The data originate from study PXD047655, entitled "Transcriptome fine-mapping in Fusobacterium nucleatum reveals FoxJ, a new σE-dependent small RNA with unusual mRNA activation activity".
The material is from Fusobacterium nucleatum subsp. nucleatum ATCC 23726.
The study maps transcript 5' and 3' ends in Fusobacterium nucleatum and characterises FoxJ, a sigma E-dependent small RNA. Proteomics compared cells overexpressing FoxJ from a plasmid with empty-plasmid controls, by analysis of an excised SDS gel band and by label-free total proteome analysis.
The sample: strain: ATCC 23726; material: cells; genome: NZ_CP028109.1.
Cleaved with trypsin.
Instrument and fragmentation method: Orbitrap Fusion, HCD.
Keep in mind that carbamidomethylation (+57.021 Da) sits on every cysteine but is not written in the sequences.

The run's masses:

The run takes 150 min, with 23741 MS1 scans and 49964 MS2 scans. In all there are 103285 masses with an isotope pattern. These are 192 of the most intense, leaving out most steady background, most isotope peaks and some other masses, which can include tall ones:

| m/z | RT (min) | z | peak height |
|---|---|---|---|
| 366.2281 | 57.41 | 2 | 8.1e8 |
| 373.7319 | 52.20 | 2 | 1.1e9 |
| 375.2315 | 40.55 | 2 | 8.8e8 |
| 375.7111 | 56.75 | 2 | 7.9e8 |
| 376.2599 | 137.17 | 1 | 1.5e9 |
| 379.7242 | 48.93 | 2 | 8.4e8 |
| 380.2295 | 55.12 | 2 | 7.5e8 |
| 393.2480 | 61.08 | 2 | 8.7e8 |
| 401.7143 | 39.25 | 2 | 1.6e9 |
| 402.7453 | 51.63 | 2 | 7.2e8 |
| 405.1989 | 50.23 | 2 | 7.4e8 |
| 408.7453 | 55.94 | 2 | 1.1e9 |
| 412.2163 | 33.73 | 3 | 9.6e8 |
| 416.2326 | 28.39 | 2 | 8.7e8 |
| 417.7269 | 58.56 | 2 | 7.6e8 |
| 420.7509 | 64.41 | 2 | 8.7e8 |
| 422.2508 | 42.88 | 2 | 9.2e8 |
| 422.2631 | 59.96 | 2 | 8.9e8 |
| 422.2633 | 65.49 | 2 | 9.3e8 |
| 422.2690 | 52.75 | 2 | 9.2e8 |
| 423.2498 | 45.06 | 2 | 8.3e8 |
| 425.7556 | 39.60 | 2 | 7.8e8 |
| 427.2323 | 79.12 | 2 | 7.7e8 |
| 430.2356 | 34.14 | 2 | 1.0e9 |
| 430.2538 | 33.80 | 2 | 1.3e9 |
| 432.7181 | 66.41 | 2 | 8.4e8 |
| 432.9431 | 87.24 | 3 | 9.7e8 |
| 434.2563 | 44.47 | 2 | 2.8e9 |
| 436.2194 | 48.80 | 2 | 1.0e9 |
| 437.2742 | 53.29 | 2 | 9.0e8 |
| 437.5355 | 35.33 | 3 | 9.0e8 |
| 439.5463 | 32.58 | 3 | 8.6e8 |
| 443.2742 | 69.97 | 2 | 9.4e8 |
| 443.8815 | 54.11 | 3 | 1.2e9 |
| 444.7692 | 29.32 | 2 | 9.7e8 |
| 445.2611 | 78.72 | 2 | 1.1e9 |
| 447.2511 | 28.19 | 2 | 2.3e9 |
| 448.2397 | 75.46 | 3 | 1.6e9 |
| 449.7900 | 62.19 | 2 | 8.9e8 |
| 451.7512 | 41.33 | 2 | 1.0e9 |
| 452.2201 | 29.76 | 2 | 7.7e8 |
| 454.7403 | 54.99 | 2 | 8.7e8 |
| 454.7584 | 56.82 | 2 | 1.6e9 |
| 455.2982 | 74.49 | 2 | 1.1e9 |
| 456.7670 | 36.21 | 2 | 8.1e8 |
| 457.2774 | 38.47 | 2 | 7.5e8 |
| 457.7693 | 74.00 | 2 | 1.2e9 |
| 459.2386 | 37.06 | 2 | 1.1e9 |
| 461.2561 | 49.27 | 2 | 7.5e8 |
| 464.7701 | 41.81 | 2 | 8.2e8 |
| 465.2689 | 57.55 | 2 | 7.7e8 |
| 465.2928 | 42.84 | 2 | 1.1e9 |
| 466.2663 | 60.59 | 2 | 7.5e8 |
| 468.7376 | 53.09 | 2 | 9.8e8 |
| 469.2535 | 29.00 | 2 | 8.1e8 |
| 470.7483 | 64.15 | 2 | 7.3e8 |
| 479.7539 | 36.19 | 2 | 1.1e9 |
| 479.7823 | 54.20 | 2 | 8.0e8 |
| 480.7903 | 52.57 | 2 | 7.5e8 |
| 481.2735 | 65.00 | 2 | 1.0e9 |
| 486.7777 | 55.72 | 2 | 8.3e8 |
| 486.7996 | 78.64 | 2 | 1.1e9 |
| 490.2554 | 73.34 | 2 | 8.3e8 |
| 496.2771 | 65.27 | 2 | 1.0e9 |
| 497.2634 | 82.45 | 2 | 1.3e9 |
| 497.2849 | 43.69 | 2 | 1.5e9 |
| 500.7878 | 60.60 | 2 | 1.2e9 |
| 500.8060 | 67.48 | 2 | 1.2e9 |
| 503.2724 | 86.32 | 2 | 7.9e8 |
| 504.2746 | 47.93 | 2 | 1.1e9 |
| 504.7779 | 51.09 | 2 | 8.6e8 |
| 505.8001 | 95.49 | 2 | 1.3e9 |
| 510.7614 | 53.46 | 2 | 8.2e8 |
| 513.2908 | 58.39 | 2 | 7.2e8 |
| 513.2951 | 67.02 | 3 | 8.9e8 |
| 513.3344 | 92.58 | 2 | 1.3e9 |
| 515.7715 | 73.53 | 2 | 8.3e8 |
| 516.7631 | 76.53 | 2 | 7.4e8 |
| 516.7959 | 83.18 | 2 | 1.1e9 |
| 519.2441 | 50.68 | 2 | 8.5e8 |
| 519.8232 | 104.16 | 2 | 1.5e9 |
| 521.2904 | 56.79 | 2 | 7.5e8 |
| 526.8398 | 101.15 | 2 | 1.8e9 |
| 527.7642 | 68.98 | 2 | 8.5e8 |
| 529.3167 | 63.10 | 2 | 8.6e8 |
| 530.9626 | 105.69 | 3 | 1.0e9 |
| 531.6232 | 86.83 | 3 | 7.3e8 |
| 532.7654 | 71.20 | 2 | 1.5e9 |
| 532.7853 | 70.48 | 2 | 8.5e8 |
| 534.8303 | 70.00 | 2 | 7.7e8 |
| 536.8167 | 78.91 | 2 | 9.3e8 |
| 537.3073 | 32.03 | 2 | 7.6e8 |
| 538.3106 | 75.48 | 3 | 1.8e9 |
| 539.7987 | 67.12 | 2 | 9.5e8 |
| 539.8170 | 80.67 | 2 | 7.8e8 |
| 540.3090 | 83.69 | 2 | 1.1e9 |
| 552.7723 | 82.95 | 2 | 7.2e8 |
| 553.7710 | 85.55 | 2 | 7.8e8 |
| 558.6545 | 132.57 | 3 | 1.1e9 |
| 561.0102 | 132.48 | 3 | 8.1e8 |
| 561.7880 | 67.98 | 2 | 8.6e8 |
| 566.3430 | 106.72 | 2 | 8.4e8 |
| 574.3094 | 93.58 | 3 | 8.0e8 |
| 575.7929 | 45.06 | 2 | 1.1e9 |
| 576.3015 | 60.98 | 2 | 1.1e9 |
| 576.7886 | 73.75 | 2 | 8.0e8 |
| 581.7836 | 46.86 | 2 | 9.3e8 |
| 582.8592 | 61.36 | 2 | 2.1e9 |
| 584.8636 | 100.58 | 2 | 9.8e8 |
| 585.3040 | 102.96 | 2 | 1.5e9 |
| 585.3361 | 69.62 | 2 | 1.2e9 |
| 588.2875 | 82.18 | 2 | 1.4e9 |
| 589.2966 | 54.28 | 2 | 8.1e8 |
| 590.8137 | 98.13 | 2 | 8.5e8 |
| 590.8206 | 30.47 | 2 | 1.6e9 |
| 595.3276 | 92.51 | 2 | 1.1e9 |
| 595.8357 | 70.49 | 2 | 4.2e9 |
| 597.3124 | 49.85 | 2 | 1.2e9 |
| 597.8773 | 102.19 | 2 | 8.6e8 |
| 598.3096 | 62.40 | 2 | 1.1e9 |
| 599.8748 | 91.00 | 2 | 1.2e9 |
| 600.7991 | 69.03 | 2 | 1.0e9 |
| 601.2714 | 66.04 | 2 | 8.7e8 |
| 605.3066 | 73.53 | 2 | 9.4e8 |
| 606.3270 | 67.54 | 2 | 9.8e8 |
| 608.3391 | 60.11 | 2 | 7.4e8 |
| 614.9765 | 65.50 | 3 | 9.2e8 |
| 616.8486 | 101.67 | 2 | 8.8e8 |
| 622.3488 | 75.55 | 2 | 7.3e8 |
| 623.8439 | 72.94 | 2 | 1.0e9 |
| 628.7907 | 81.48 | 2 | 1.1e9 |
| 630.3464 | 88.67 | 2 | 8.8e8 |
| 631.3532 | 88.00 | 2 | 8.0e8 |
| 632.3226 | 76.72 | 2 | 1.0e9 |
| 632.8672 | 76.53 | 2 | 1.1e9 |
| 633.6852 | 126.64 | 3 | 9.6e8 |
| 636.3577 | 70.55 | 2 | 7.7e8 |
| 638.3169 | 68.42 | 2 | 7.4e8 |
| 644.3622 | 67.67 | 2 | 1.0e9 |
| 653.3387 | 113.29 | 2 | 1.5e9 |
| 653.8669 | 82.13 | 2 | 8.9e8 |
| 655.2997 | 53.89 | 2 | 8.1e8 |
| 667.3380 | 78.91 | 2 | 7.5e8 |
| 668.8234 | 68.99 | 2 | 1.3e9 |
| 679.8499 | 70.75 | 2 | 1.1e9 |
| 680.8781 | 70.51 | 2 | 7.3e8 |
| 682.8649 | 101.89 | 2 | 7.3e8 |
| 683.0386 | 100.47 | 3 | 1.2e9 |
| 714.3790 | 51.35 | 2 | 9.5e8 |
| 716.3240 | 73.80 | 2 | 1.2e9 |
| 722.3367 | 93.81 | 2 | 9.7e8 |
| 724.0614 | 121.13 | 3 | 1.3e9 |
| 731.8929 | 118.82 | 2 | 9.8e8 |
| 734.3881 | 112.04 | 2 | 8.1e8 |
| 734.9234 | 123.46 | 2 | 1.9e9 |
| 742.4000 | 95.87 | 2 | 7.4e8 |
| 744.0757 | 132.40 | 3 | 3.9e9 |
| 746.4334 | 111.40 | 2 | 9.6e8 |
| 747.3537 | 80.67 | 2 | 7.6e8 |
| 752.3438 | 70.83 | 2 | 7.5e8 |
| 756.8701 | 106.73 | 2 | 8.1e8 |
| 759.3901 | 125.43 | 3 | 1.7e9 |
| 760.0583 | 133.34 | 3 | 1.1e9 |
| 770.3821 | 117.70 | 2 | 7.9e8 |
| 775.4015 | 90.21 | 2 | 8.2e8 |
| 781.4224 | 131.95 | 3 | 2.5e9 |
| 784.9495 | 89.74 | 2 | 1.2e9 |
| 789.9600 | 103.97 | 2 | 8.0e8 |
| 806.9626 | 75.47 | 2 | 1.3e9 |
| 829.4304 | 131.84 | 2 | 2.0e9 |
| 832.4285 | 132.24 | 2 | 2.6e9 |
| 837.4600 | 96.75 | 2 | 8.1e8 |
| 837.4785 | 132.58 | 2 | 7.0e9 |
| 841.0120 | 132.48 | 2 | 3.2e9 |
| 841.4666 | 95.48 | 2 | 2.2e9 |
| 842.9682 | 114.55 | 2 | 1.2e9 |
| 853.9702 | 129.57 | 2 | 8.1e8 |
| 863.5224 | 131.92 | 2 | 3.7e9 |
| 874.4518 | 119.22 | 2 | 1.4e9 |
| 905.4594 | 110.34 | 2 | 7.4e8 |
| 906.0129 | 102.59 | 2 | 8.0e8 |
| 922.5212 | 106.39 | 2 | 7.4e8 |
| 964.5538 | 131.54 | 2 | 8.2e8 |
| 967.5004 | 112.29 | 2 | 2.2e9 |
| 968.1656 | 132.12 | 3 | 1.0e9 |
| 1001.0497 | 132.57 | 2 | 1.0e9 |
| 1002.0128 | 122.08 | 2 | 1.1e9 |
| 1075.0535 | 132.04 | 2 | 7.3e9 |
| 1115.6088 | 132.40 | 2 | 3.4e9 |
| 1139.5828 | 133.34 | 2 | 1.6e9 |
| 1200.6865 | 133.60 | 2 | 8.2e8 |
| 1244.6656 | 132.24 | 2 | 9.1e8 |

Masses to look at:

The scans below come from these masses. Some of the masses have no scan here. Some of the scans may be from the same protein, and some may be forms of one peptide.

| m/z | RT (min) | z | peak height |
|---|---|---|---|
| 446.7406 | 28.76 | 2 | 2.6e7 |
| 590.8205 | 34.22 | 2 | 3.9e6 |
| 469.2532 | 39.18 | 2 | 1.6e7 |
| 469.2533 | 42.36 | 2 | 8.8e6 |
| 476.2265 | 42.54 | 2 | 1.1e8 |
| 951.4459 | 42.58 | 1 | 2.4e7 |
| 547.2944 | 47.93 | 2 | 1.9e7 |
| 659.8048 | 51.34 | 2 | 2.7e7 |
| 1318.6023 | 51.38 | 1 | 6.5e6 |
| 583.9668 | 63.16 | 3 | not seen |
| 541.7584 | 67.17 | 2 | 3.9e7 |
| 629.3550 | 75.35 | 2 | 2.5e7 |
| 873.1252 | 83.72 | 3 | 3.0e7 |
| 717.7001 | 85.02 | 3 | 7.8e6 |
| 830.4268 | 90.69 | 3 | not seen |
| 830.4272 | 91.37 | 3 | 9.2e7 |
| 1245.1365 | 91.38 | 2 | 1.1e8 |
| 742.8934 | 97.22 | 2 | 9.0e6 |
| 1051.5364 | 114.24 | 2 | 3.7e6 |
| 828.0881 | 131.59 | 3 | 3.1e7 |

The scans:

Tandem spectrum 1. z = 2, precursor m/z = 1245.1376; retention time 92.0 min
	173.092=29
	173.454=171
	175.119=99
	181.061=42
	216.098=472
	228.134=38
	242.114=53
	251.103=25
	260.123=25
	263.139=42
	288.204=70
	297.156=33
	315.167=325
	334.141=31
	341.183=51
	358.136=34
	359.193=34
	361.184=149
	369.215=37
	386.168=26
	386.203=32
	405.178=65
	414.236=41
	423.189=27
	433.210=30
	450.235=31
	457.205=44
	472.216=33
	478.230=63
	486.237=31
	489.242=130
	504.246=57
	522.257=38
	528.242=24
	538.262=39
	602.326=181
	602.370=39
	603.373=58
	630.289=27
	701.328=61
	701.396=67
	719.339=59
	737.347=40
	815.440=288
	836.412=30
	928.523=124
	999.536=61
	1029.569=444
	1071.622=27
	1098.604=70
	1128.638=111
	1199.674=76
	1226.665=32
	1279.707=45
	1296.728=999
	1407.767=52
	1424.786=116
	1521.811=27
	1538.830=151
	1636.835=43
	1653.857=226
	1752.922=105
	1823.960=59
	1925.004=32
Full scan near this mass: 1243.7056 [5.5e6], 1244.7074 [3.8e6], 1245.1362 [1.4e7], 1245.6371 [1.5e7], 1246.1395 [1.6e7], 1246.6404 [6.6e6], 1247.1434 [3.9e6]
Peak assignments: 173.092 is internal-TA, 175.119 is y1, 216.098 is b2, 228.134 is internal-QV, 242.114 is internal-STA-H2O, 251.103 is internal-YS, 260.123 is internal-STA, 263.139 is internal-VY, 297.156 is b3-H2O, 315.167 is b3, 358.136 is internal-DNQ, 359.193 is internal-STAV, 361.184 is y3, 369.215 is internal-PAVT, 423.189 is internal-YSTA, 450.235 is a4, 457.205 is internal-VDNQ, 472.216 is y4-NH3, 478.230 is b4, 489.242 is y4, 602.326 is y5, 701.396 is y6, 719.339 is b7-H2O, 737.347 is b7, 815.440 is y7, 836.412 is b8, 928.523 is y8, 1029.569 is y9, 1128.638 is y10, 1199.674 is y11, 1279.707 is y12-NH3, 1296.728 is y12, 1407.767 is y13-NH3, 1424.786 is y13, 1521.811 is y14-NH3, 1538.830 is y14, 1636.835 is y15-NH3, 1653.857 is y15, 1752.922 is y16, 1823.960 is y17, 1925.004 is y18
Proposed peptide: SQVYSTAVDNQPAVTINVLQGER (99%)

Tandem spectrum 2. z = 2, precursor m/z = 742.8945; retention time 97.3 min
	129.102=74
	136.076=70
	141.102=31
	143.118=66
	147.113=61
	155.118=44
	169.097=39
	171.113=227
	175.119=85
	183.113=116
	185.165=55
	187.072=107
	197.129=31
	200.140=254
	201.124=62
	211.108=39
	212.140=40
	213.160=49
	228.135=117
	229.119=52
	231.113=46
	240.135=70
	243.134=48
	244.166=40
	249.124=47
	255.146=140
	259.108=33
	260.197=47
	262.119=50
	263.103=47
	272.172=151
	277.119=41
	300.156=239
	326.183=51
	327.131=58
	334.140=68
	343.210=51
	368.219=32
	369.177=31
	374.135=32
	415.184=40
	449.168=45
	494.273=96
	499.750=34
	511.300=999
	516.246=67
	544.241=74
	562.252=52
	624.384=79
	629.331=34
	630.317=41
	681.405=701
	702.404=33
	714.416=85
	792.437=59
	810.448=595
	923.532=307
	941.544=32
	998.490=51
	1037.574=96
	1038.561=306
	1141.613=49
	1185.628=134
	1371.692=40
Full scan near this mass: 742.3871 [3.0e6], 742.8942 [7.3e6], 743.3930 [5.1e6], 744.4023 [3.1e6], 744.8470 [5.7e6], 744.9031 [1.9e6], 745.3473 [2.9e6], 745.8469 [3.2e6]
Peak assignments: 141.102 is internal-PA-CO, 143.118 is a2, 169.097 is internal-PA, 171.113 is b2, 175.119 is y1, 187.072 is internal-GE, 201.124 is internal-N[+0.9840]L-CO, 229.119 is internal-N[+0.9840]L, 240.135 is internal-PAA, 243.134 is internal-LE, 249.124 is internal-EF-CO, 255.146 is y2-NH3, 259.108 is internal-EF-H2O, 263.103 is internal-FN[+0.9840], 272.172 is y2, 277.119 is internal-EF, 300.156 is b3, 326.183 is y3-NH3, 334.140 is internal-GEF, 343.210 is y3, 415.184 is internal-N[+0.9840]LEG, 449.168 is internal-GEFN[+0.9840], 494.273 is y5-NH3, 511.300 is y5, 544.241 is b5-H2O, 562.252 is b5, 624.384 is y6, 681.405 is y7, 792.437 is y8-H2O, 810.448 is y8, 923.532 is y9, 1038.561 is y10, 1185.628 is y11, 1371.692 is y13
Proposed peptide: LGEFN[+0.9840]LEGIPAAPR (99%)

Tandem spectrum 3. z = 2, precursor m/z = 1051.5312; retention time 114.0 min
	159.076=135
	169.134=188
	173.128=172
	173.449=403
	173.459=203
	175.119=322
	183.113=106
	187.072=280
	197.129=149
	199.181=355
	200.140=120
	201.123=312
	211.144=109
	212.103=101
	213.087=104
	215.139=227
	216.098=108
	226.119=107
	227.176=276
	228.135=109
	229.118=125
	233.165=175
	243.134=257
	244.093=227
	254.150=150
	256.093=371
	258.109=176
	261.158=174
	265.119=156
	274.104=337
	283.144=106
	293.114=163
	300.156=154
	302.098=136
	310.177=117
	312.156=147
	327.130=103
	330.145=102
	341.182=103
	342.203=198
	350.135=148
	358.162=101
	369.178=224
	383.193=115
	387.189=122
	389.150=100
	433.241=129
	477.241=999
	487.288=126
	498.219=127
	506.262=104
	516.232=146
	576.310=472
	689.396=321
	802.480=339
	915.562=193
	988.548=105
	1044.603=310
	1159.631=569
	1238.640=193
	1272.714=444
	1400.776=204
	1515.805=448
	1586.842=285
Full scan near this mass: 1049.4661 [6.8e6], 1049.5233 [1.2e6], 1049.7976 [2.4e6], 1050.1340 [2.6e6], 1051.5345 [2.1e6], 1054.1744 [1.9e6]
Peak assignments: 159.076 is a2, 173.128 is internal-SL-CO, 175.119 is y1, 183.113 is internal-SL-H2O, 187.072 is b2, 199.181 is internal-IL-CO, 201.123 is internal-SL, 215.139 is internal-LE-CO, 216.098 is internal-N[+0.9840]Q-CO, 227.176 is internal-IL, 229.118 is internal-ID, 243.134 is internal-LE, 244.093 is internal-N[+0.9840]Q, 256.093 is b3-H2O, 274.104 is b3, 358.162 is internal-IDE, 369.178 is b4-H2O, 387.189 is b4, 477.241 is y5, 498.219 is b5-H2O, 516.232 is b5, 576.310 is y6, 689.396 is y7, 802.480 is y8, 915.562 is y9, 1044.603 is y10, 1159.631 is y11, 1272.714 is y12, 1400.776 is y13, 1515.805 is y14, 1586.842 is y15
Proposed peptide: DASLEAN[+0.9840]QIDEILLVGGSTR (99%)

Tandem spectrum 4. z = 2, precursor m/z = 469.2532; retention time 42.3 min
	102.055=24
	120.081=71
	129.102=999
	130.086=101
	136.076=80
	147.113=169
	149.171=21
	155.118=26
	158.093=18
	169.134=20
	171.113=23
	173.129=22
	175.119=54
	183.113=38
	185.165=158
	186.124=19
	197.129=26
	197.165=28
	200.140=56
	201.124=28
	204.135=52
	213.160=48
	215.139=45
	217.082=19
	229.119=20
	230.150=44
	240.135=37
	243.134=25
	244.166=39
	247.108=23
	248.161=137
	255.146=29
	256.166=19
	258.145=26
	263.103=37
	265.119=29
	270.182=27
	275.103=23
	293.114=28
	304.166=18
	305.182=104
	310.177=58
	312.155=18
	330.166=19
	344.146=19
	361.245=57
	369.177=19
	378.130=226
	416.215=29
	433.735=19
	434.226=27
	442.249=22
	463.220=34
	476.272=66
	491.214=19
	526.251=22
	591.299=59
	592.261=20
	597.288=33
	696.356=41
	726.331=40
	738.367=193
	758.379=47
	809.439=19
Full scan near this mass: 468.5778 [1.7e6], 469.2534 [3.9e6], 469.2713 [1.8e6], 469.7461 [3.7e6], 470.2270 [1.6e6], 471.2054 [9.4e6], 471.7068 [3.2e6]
Peak assignments: 120.081 is imm. F, 129.102 is y1-H2O, 130.086 is y1-NH3, 147.113 is y1, 183.113 is b2-NH3, 200.140 is b2, 230.150 is y2-H2O, 248.161 is y2, 312.155 is internal-DLT-H2O, 330.166 is internal-DLT, 344.146 is internal-DDL, 361.245 is y3, 378.130 is internal-FDD, 433.735 is y7^2, 476.272 is y4, 491.214 is internal-FDDL, 591.299 is y5, 738.367 is y6
Proposed peptide: AKFDDLTK (99%)
Likely also present: VLEYETGK, 2+, precursor 469.75. Ions: 204.135 is y2, 213.160 is b2, 305.182 is y3, 434.226 is y4, 597.288 is y5, 726.331 is y6

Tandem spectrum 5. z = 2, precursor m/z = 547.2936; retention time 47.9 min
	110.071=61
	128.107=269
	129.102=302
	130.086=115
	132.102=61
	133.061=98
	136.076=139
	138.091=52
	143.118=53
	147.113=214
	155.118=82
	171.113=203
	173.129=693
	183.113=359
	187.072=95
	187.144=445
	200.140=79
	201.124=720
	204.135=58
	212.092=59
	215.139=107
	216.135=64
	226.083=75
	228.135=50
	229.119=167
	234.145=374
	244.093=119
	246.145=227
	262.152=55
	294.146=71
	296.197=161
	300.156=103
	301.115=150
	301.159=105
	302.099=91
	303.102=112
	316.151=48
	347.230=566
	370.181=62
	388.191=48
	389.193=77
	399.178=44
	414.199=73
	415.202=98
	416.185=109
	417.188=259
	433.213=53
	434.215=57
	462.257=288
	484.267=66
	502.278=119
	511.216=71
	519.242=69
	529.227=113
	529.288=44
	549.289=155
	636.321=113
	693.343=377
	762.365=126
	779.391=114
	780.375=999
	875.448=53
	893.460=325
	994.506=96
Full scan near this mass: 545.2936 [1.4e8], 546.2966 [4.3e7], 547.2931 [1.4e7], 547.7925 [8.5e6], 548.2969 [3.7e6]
Peak assignments: 129.102 is y1-H2O, 130.086 is y1-NH3, 147.113 is y1, 173.129 is a2, 183.113 is b2-H2O, 187.144 is internal-TI-CO, 201.124 is b2, 215.139 is internal-TI, 216.135 is y2-H2O, 229.119 is internal-N[+0.9840]L, 234.145 is y2, 296.197 is b3-H2O, 316.151 is internal-SN[+0.9840]L, 347.230 is y3, 462.257 is y4, 549.289 is y5, 636.321 is y6, 693.343 is y7, 762.365 is y8-H2O, 780.375 is y8, 875.448 is y9-H2O, 893.460 is y9, 994.506 is y10
Proposed peptide: VTISGSSN[+0.9840]LSK (99%)

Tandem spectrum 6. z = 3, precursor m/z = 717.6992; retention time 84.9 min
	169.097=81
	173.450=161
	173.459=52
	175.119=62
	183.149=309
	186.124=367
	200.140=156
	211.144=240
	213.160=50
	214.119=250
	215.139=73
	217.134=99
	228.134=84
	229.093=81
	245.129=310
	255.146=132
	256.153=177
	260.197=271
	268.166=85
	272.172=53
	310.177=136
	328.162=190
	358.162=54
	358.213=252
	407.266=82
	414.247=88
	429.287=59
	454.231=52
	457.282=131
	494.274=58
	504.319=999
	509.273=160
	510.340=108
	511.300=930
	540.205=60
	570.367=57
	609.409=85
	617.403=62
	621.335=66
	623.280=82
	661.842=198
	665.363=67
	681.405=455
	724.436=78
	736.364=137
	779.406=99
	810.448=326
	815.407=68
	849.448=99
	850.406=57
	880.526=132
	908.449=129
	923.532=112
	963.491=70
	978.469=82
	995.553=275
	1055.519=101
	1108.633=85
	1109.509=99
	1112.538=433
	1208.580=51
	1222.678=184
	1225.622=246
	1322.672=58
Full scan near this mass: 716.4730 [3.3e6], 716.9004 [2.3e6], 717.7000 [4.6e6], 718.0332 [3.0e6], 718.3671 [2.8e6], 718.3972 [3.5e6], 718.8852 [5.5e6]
Against scan 2, this peptide measures about 666.30 Da heavier. Shared peaks include scan 2's y1, y2, y5, y7, y8 and y9.
Peak assignments: 175.119 is y1, 255.146 is y2-NH3, 256.153 is y5^2, 268.166 is internal-GIP, 272.172 is y2, 414.247 is y4, 494.274 is y5-NH3, 511.300 is y5, 540.205 is b5, 681.405 is y7, 810.448 is y8, 923.532 is y9
Proposed peptide: ATDN[+0.9840]HKLGEFNLEGIPAAPR (80%) or ATDNHKLGEFN[+0.9840]LEGIPAAPR (5%)

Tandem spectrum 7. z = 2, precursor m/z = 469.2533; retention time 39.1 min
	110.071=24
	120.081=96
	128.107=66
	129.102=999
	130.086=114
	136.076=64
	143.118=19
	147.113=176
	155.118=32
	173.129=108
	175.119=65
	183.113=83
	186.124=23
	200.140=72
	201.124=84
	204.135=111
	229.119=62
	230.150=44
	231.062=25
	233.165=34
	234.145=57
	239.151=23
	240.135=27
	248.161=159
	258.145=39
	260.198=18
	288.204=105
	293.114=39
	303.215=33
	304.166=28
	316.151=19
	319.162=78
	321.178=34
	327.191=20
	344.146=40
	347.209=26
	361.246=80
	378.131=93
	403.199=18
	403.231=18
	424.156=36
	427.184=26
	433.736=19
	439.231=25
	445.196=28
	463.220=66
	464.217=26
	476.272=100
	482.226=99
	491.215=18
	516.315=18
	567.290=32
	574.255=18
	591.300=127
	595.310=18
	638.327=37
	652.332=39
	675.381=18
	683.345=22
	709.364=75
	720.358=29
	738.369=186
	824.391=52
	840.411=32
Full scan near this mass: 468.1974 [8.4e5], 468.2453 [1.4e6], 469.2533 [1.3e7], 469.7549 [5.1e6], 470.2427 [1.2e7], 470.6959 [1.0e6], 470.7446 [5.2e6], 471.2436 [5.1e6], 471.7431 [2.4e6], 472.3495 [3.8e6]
The same precursor as scan 4, but 3 min earlier. Recurring here: that scan's b2, y1, y2, y3, y4, y5, y6 and y7^2.
Peak assignments: 120.081 is imm. F, 129.102 is y1-H2O, 130.086 is y1-NH3, 147.113 is y1, 183.113 is b2-NH3, 200.140 is b2, 230.150 is y2-H2O, 248.161 is y2, 344.146 is internal-DDL, 347.209 is b3, 361.246 is y3, 378.131 is internal-FDD, 433.736 is y7^2, 445.196 is internal-DDLT, 476.272 is y4, 491.215 is internal-FDDL, 591.300 is y5, 720.358 is y6-H2O, 738.369 is y6
Proposed peptide: AKFDDLTK (99%)
Likely also present: LDAAQTYR, 2+, precursor 469.24. Ions: 175.119 is y1, 229.119 is b2, 439.231 is y3, 567.290 is y4, 638.327 is y5, 709.364 is y6, 824.391 is y7

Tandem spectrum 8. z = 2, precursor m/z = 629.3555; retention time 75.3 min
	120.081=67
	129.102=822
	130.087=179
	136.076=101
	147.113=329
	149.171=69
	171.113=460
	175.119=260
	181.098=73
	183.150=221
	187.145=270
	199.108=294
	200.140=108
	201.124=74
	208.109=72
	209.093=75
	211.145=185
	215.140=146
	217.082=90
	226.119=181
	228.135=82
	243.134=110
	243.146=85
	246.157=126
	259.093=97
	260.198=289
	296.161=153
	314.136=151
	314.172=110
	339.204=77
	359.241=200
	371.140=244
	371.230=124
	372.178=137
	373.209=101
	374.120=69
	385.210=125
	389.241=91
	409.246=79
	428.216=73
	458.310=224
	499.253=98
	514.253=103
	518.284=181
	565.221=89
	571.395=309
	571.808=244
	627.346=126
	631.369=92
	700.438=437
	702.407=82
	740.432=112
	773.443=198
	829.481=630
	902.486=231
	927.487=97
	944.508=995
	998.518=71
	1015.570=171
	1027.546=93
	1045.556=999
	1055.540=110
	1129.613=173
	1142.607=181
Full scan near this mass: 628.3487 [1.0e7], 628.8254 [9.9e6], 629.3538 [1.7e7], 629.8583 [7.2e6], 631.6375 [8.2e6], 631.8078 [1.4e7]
Peak assignments: 129.102 is y1-H2O, 130.087 is y1-NH3, 147.113 is y1, 226.119 is b2-NH3, 243.146 is b2, 260.198 is y2, 296.161 is internal-IEA-H2O, 314.172 is internal-IEA, 339.204 is b3-NH3, 371.230 is y3-H2O, 372.178 is internal-IEE, 385.210 is internal-IEAA, 389.241 is y3, 428.216 is internal-NIEA, 518.284 is y4, 627.346 is b6, 631.369 is y5, 702.407 is y6, 740.432 is b7, 773.443 is y7, 902.486 is y8, 998.518 is b9, 1015.570 is y9, 1129.613 is y10
Proposed peptide: KNIEAAIEELK (99%)

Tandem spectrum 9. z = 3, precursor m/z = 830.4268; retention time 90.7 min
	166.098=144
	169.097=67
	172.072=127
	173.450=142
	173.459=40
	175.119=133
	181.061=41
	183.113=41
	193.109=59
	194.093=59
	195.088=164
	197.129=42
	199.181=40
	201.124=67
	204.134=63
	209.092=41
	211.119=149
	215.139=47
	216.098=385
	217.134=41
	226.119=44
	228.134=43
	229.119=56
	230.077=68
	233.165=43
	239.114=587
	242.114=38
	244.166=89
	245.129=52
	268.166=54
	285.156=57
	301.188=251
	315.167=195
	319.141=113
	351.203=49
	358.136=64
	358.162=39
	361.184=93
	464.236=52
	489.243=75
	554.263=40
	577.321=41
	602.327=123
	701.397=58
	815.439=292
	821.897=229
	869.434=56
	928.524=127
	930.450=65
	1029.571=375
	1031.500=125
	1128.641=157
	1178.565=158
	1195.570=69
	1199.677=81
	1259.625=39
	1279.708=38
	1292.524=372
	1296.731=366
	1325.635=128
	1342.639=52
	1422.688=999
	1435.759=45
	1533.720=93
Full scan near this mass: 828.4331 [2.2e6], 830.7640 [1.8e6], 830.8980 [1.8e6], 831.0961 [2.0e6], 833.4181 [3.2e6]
Same neutral mass as scan 1, in a different charge state. Recurring here: scan 1's y5, y6, y7, y8, y9, y10, y11 and y12.
Peak assignments: 175.119 is y1, 216.098 is b2, 268.166 is internal-PAV, 315.167 is b3, 351.203 is y6^2, 358.136 is internal-DNQ, 361.184 is y3, 489.243 is y4, 602.327 is y5, 701.397 is y6, 815.439 is y7, 928.524 is y8, 1029.571 is y9, 1128.641 is y10, 1199.677 is y11, 1279.708 is y12-NH3, 1296.731 is y12
Proposed peptide: SQVYSTAVDNQPAVTINVLQGER (99%)

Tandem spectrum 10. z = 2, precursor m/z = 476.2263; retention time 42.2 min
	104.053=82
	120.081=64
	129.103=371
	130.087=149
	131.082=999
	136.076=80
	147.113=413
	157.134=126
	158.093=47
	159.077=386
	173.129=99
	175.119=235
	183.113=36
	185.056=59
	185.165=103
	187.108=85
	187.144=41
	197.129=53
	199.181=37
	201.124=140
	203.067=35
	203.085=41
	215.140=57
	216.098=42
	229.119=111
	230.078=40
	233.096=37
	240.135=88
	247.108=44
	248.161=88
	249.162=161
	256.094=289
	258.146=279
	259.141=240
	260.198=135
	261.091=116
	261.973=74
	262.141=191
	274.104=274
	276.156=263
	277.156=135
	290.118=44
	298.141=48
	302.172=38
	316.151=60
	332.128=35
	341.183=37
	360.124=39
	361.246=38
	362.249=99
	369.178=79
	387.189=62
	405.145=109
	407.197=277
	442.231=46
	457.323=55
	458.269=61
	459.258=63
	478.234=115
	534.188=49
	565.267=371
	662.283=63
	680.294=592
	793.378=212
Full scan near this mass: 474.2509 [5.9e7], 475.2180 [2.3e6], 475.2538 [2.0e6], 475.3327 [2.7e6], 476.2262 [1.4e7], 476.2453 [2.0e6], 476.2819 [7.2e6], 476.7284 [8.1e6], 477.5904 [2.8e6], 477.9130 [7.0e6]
Peak assignments: 104.053 is imm. M, 129.103 is y1-H2O, 130.087 is y1-NH3, 131.082 is a2, 147.113 is y1, 159.077 is b2, 185.056 is internal-DS-H2O, 201.124 is internal-ID-CO, 203.067 is internal-DS, 203.085 is internal-AM, 229.119 is internal-ID, 233.096 is internal-ME-CO, 256.094 is internal-DSA-H2O, 258.146 is y2-H2O, 261.091 is internal-ME, 274.104 is internal-DSA, 276.156 is y2, 290.118 is internal-SAM, 298.141 is internal-IDS-H2O, 316.151 is internal-IDS, 332.128 is internal-AME, 369.178 is b4-H2O, 387.189 is b4, 405.145 is internal-DSAM, 407.197 is y3, 478.234 is y4, 565.267 is y5, 662.283 is y6-H2O, 680.294 is y6, 793.378 is y7
Proposed peptide: SAIDSAMEK (99%)

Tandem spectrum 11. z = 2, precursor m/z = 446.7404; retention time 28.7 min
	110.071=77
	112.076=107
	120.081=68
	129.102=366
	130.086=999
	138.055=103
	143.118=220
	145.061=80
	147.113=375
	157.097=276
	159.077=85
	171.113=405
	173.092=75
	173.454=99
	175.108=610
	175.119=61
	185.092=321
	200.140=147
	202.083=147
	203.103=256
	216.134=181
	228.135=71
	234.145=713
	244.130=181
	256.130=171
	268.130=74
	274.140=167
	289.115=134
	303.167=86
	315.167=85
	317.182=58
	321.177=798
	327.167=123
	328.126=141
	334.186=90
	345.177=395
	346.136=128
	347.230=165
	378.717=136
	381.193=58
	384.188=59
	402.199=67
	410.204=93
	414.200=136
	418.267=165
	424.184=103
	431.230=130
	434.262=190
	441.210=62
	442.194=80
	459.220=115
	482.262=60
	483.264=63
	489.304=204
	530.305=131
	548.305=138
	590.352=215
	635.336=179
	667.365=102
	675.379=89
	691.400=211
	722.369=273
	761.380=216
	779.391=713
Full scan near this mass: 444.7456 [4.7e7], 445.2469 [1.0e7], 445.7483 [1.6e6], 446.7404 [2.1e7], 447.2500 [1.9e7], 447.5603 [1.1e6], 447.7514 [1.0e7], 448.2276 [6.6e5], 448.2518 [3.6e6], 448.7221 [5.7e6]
Relative to scan 5, the neutral mass is about 201.11 Da lighter. The peaks in common include scan 5's y1, y2 and y3.
Peak assignments: 129.102 is y1-H2O, 130.086 is y1-NH3, 147.113 is y1, 216.134 is y2-H2O, 234.145 is y2, 289.115 is internal-SSN, 315.167 is internal-SNL, 317.182 is a4, 327.167 is b4-H2O, 345.177 is b4, 346.136 is internal-GSSN, 347.230 is y3, 381.193 is y8-H2O^2, 402.199 is internal-SSNL, 414.200 is b5-H2O, 548.305 is y5, 635.336 is y6, 761.380 is y8-H2O, 779.391 is y8
Proposed peptide: ISGSSNLSK (65%) or IGSSSNLSK (30%)

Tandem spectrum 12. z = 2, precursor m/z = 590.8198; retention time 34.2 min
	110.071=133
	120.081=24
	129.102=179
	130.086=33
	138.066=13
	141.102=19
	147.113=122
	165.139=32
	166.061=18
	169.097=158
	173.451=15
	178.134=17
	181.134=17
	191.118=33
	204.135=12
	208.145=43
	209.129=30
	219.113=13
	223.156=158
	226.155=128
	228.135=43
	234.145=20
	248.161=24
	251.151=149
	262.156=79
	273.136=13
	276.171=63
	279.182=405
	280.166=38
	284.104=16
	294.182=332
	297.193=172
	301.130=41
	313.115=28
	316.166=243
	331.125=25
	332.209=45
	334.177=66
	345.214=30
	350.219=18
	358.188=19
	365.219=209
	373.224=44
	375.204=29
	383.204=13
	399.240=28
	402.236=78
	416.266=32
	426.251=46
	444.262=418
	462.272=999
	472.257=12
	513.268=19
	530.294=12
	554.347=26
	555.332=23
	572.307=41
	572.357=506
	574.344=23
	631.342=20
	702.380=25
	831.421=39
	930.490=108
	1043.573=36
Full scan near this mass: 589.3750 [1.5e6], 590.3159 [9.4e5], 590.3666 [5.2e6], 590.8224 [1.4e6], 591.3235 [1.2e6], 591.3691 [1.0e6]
Peak assignments: 110.071 is imm. H, 129.102 is y1-H2O, 130.086 is y1-NH3, 147.113 is y1, 223.156 is a2, 248.161 is y2, 251.151 is b2, 332.209 is b3-H2O, 345.214 is y3, 350.219 is b3, 402.236 is y4, 513.268 is y5-NH3, 530.294 is y5, 631.342 is y6, 702.380 is y7, 831.421 is y8, 930.490 is y9, 1043.573 is y10
Proposed peptide: HLVEATQGPTK (99%)

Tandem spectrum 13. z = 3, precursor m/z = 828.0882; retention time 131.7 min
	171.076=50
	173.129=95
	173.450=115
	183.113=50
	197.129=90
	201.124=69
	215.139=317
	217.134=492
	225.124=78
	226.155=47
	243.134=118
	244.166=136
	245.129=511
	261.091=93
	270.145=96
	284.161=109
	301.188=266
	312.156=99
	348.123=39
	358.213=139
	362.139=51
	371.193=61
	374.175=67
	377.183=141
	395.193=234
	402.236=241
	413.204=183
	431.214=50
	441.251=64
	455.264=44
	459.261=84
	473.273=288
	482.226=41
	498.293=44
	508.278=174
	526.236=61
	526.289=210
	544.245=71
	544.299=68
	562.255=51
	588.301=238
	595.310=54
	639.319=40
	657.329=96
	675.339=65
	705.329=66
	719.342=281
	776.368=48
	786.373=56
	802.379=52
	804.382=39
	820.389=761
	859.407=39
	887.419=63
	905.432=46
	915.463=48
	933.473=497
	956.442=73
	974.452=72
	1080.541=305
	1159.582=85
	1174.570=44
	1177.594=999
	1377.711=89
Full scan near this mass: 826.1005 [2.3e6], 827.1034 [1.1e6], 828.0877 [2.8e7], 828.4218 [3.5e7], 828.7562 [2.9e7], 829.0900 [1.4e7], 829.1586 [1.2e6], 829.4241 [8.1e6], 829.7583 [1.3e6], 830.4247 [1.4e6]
Peak assignments: 173.129 is internal-LS-CO, 183.113 is internal-LS-H2O, 201.124 is internal-LS, 215.139 is a2, 217.134 is internal-PF-CO, 225.124 is b2-H2O, 226.155 is y2-H2O, 243.134 is b2, 244.166 is y2, 245.129 is internal-PF, 261.091 is internal-ME, 284.161 is y3-NH3, 301.188 is y3, 312.156 is b3-H2O, 348.123 is internal-TMD, 358.213 is internal-LPF, 362.139 is internal-MET, 374.175 is internal-LME, 402.236 is y4, 413.204 is b4-H2O, 431.214 is b4, 455.264 is y5-H2O, 459.261 is internal-PFIT, 473.273 is y5, 526.289 is b5-H2O, 544.299 is b5, 588.301 is y6, 657.329 is b6-H2O, 675.339 is b6, 705.329 is internal-PFITMD, 719.342 is y7, 786.373 is b7-H2O, 802.379 is y8-H2O, 804.382 is b7, 820.389 is y8, 887.419 is b8-H2O, 905.432 is b8, 915.463 is y9-H2O, 933.473 is y9, 974.452 is b9-H2O, 1080.541 is y10, 1159.582 is y11-H2O, 1174.570 is b11-H2O, 1177.594 is y11, 1377.711 is y13
Proposed peptide: ELSTLMETSISLPFITMDATGPK (99%)

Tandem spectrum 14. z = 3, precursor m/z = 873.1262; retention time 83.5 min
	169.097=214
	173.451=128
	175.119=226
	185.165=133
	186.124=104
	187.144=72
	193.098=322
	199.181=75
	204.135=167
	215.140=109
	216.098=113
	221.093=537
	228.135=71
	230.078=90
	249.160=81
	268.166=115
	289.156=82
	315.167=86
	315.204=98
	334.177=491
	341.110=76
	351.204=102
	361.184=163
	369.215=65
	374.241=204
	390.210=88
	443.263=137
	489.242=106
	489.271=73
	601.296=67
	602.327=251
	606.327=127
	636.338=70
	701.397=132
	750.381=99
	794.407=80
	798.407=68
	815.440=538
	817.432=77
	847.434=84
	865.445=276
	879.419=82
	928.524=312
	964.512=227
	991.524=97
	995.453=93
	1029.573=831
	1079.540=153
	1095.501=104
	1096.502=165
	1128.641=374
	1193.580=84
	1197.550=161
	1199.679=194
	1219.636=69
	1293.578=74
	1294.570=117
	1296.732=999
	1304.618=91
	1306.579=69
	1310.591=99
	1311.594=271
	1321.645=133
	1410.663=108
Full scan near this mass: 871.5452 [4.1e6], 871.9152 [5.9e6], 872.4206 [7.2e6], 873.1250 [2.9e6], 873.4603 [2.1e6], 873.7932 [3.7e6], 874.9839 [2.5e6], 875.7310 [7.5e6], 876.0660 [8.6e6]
Against scan 1, this peptide measures about 128.10 Da heavier. Shared peaks include that scan's y5, y6, y7, y8, y9, y10, y11 and y12. Moved by the same mass: that scan's b3 to 443.263 (b4 here), b4 to 606.327 (b5 here), b7 to 865.445 (b8 here), b8 to 964.512 (b9 here).
Peak assignments: 169.097 is internal-PA, 175.119 is y1, 187.144 is internal-TI-CO, 215.140 is internal-TI, 216.098 is internal-SQ, 228.135 is internal-QV, 230.078 is internal-DN, 268.166 is internal-PAV, 315.167 is internal-SQV, 351.204 is y6^2, 361.184 is y3, 369.215 is internal-PAVT, 443.263 is b4, 489.242 is y4, 602.327 is y5, 606.327 is b5, 701.397 is y6, 794.407 is b7, 798.407 is y7-NH3, 815.440 is y7, 847.434 is b8-H2O, 865.445 is b8, 928.524 is y8, 964.512 is b9, 1029.573 is y9, 1079.540 is b10, 1128.641 is y10, 1193.580 is b11, 1199.679 is y11, 1296.732 is y12, 1304.618 is b12-NH3, 1321.645 is b12
Proposed peptide: KSQVYSTAVDNQPAVTINVLQGER (99%)
Likely also present: GYLVNTTDENFDGLGK, 2+, precursor 871.92. Ions: 204.135 is y2, 221.093 is b2, 334.177 is b3, 374.241 is y4, 489.271 is y5, 636.338 is y6, 750.381 is y7, 879.419 is y8, 1095.501 is y10, 1310.591 is y12

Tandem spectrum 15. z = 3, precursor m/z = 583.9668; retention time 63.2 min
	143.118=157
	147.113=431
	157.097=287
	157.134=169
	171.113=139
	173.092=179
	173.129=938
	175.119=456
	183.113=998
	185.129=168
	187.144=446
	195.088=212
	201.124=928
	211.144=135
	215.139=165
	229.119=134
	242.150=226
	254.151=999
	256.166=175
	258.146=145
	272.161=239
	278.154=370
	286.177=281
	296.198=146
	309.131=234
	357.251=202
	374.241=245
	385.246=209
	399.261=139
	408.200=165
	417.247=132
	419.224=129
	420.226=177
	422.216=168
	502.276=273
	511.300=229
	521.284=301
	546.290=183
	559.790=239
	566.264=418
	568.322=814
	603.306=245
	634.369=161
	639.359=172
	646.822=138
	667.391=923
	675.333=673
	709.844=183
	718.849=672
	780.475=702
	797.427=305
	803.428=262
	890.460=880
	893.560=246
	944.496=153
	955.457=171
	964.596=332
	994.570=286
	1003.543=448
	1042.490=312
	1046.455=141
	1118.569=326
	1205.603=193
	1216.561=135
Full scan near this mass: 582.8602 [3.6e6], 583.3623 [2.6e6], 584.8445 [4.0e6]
Compared with scan 5, the neutral mass is about 656.31 Da heavier. Recurring here: scan 5's b2. Shifted by that mass: scan 5's y1 to 803.428 (y6 here), y2 to 890.460 (y7 here), y3 to 1003.543 (y8 here), y4 to 1118.569 (y9 here), y5 to 1205.603 (y10 here).
Peak assignments: 173.129 is a2, 175.119 is y1, 183.113 is b2-H2O, 201.124 is b2, 258.146 is internal-ISG, 296.198 is b3-H2O, 417.247 is y3, 502.276 is y8^2, 546.290 is y4, 559.790 is y9^2, 603.306 is y10^2, 646.822 is y11^2, 675.333 is y5, 709.844 is y13-H2O^2, 718.849 is y13^2, 803.428 is y6, 890.460 is y7, 1003.543 is y8, 1118.569 is y9, 1205.603 is y10
Proposed peptide: VTISGSSN[+0.9840]LSKEEIER (99%)

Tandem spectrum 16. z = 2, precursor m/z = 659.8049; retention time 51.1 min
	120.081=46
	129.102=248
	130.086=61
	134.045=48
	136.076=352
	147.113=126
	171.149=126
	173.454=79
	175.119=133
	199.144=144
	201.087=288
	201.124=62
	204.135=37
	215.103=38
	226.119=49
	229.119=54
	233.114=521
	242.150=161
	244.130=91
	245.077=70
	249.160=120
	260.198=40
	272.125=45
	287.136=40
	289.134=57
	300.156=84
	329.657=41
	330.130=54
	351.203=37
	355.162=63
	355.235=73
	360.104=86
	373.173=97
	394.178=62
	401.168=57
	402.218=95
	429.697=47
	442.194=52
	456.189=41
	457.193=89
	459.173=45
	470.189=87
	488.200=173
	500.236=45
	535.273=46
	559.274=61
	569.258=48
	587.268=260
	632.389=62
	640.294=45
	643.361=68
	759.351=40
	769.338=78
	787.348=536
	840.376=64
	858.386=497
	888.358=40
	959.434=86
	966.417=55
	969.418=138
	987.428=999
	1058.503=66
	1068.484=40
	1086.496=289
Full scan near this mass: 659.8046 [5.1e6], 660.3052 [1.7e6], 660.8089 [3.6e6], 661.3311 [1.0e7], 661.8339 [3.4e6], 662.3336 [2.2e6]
Peak assignments: 134.045 is y1, 171.149 is internal-VV-CO, 199.144 is internal-VV, 201.087 is internal-AE, 201.124 is internal-EV-CO, 215.103 is y2-H2O, 226.119 is b2-H2O, 229.119 is internal-EV, 233.114 is y2, 244.130 is b2, 245.077 is internal-DE, 272.125 is internal-AEA, 300.156 is internal-VAE, 329.657 is b6^2, 330.130 is internal-EAE, 355.162 is b3-H2O, 360.104 is internal-DED, 373.173 is b3, 394.178 is b7^2, 401.168 is internal-AEAE, 429.697 is b8^2, 459.173 is internal-DEDV, 470.189 is b4-H2O, 488.200 is b4, 559.274 is a5, 569.258 is b5-H2O, 587.268 is b5, 640.294 is b6-H2O, 759.351 is a7, 769.338 is b7-H2O, 787.348 is b7, 840.376 is b8-H2O, 858.386 is b8, 959.434 is a9, 969.418 is b9-H2O, 987.428 is b9, 1058.503 is a10, 1068.484 is b10-H2O, 1086.496 is b10
Proposed peptide: KDEDVAEAEVVD (99%)

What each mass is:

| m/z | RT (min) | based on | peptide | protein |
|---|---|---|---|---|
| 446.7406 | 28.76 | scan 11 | ISGSSNLSK (uncertain) | dnaK, if the peptide is right |
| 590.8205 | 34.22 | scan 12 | HLVEATQGPTK | dnaK |
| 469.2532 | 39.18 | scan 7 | AKFDDLTK | dnaK (or a close relative) |
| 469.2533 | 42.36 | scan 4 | AKFDDLTK | dnaK (or a close relative) |
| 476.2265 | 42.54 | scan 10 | SAIDSAMEK | dnaK |
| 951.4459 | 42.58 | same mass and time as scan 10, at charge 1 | SAIDSAMEK | dnaK |
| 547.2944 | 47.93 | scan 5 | VTISGSSN[+0.9840]LSK | dnaK |
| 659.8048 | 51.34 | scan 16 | KDEDVAEAEVVD | dnaK |
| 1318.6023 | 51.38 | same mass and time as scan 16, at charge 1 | KDEDVAEAEVVD | dnaK |
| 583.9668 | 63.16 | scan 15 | VTISGSSN[+0.9840]LSKEEIER | dnaK |
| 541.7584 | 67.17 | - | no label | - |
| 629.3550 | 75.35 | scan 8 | KNIEAAIEELK | dnaK |
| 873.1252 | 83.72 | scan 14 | KSQVYSTAVDNQPAVTINVLQGER | dnaK |
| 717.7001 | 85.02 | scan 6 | ATDN[+0.9840]HKLGEFNLEGIPAAPR (site uncertain) | dnaK |
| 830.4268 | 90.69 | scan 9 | SQVYSTAVDNQPAVTINVLQGER | dnaK |
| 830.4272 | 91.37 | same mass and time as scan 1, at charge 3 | SQVYSTAVDNQPAVTINVLQGER | dnaK |
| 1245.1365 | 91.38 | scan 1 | SQVYSTAVDNQPAVTINVLQGER | dnaK |
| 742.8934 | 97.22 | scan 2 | LGEFN[+0.9840]LEGIPAAPR | dnaK |
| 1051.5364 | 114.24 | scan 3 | DASLEAN[+0.9840]QIDEILLVGGSTR | dnaK |
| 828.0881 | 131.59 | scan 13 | ELSTLMETSISLPFITMDATGPK | dnaK |

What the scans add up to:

- Scans 1, 2, 3, 4, 5, 6, 7, 8, 9, 10, 12, 13, 14, 15 and 16: 13 peptides of Chaperone protein DnaK (dnaK, Q8RH05). These scans cover residues 243-265, 274-292, 297-316, 393-416, 419-438, 470-485, 534-544, 553-561 and 596-607 of its 607 residues. 1 of the peptides could also come from a close relative. Scan 11 may belong here too.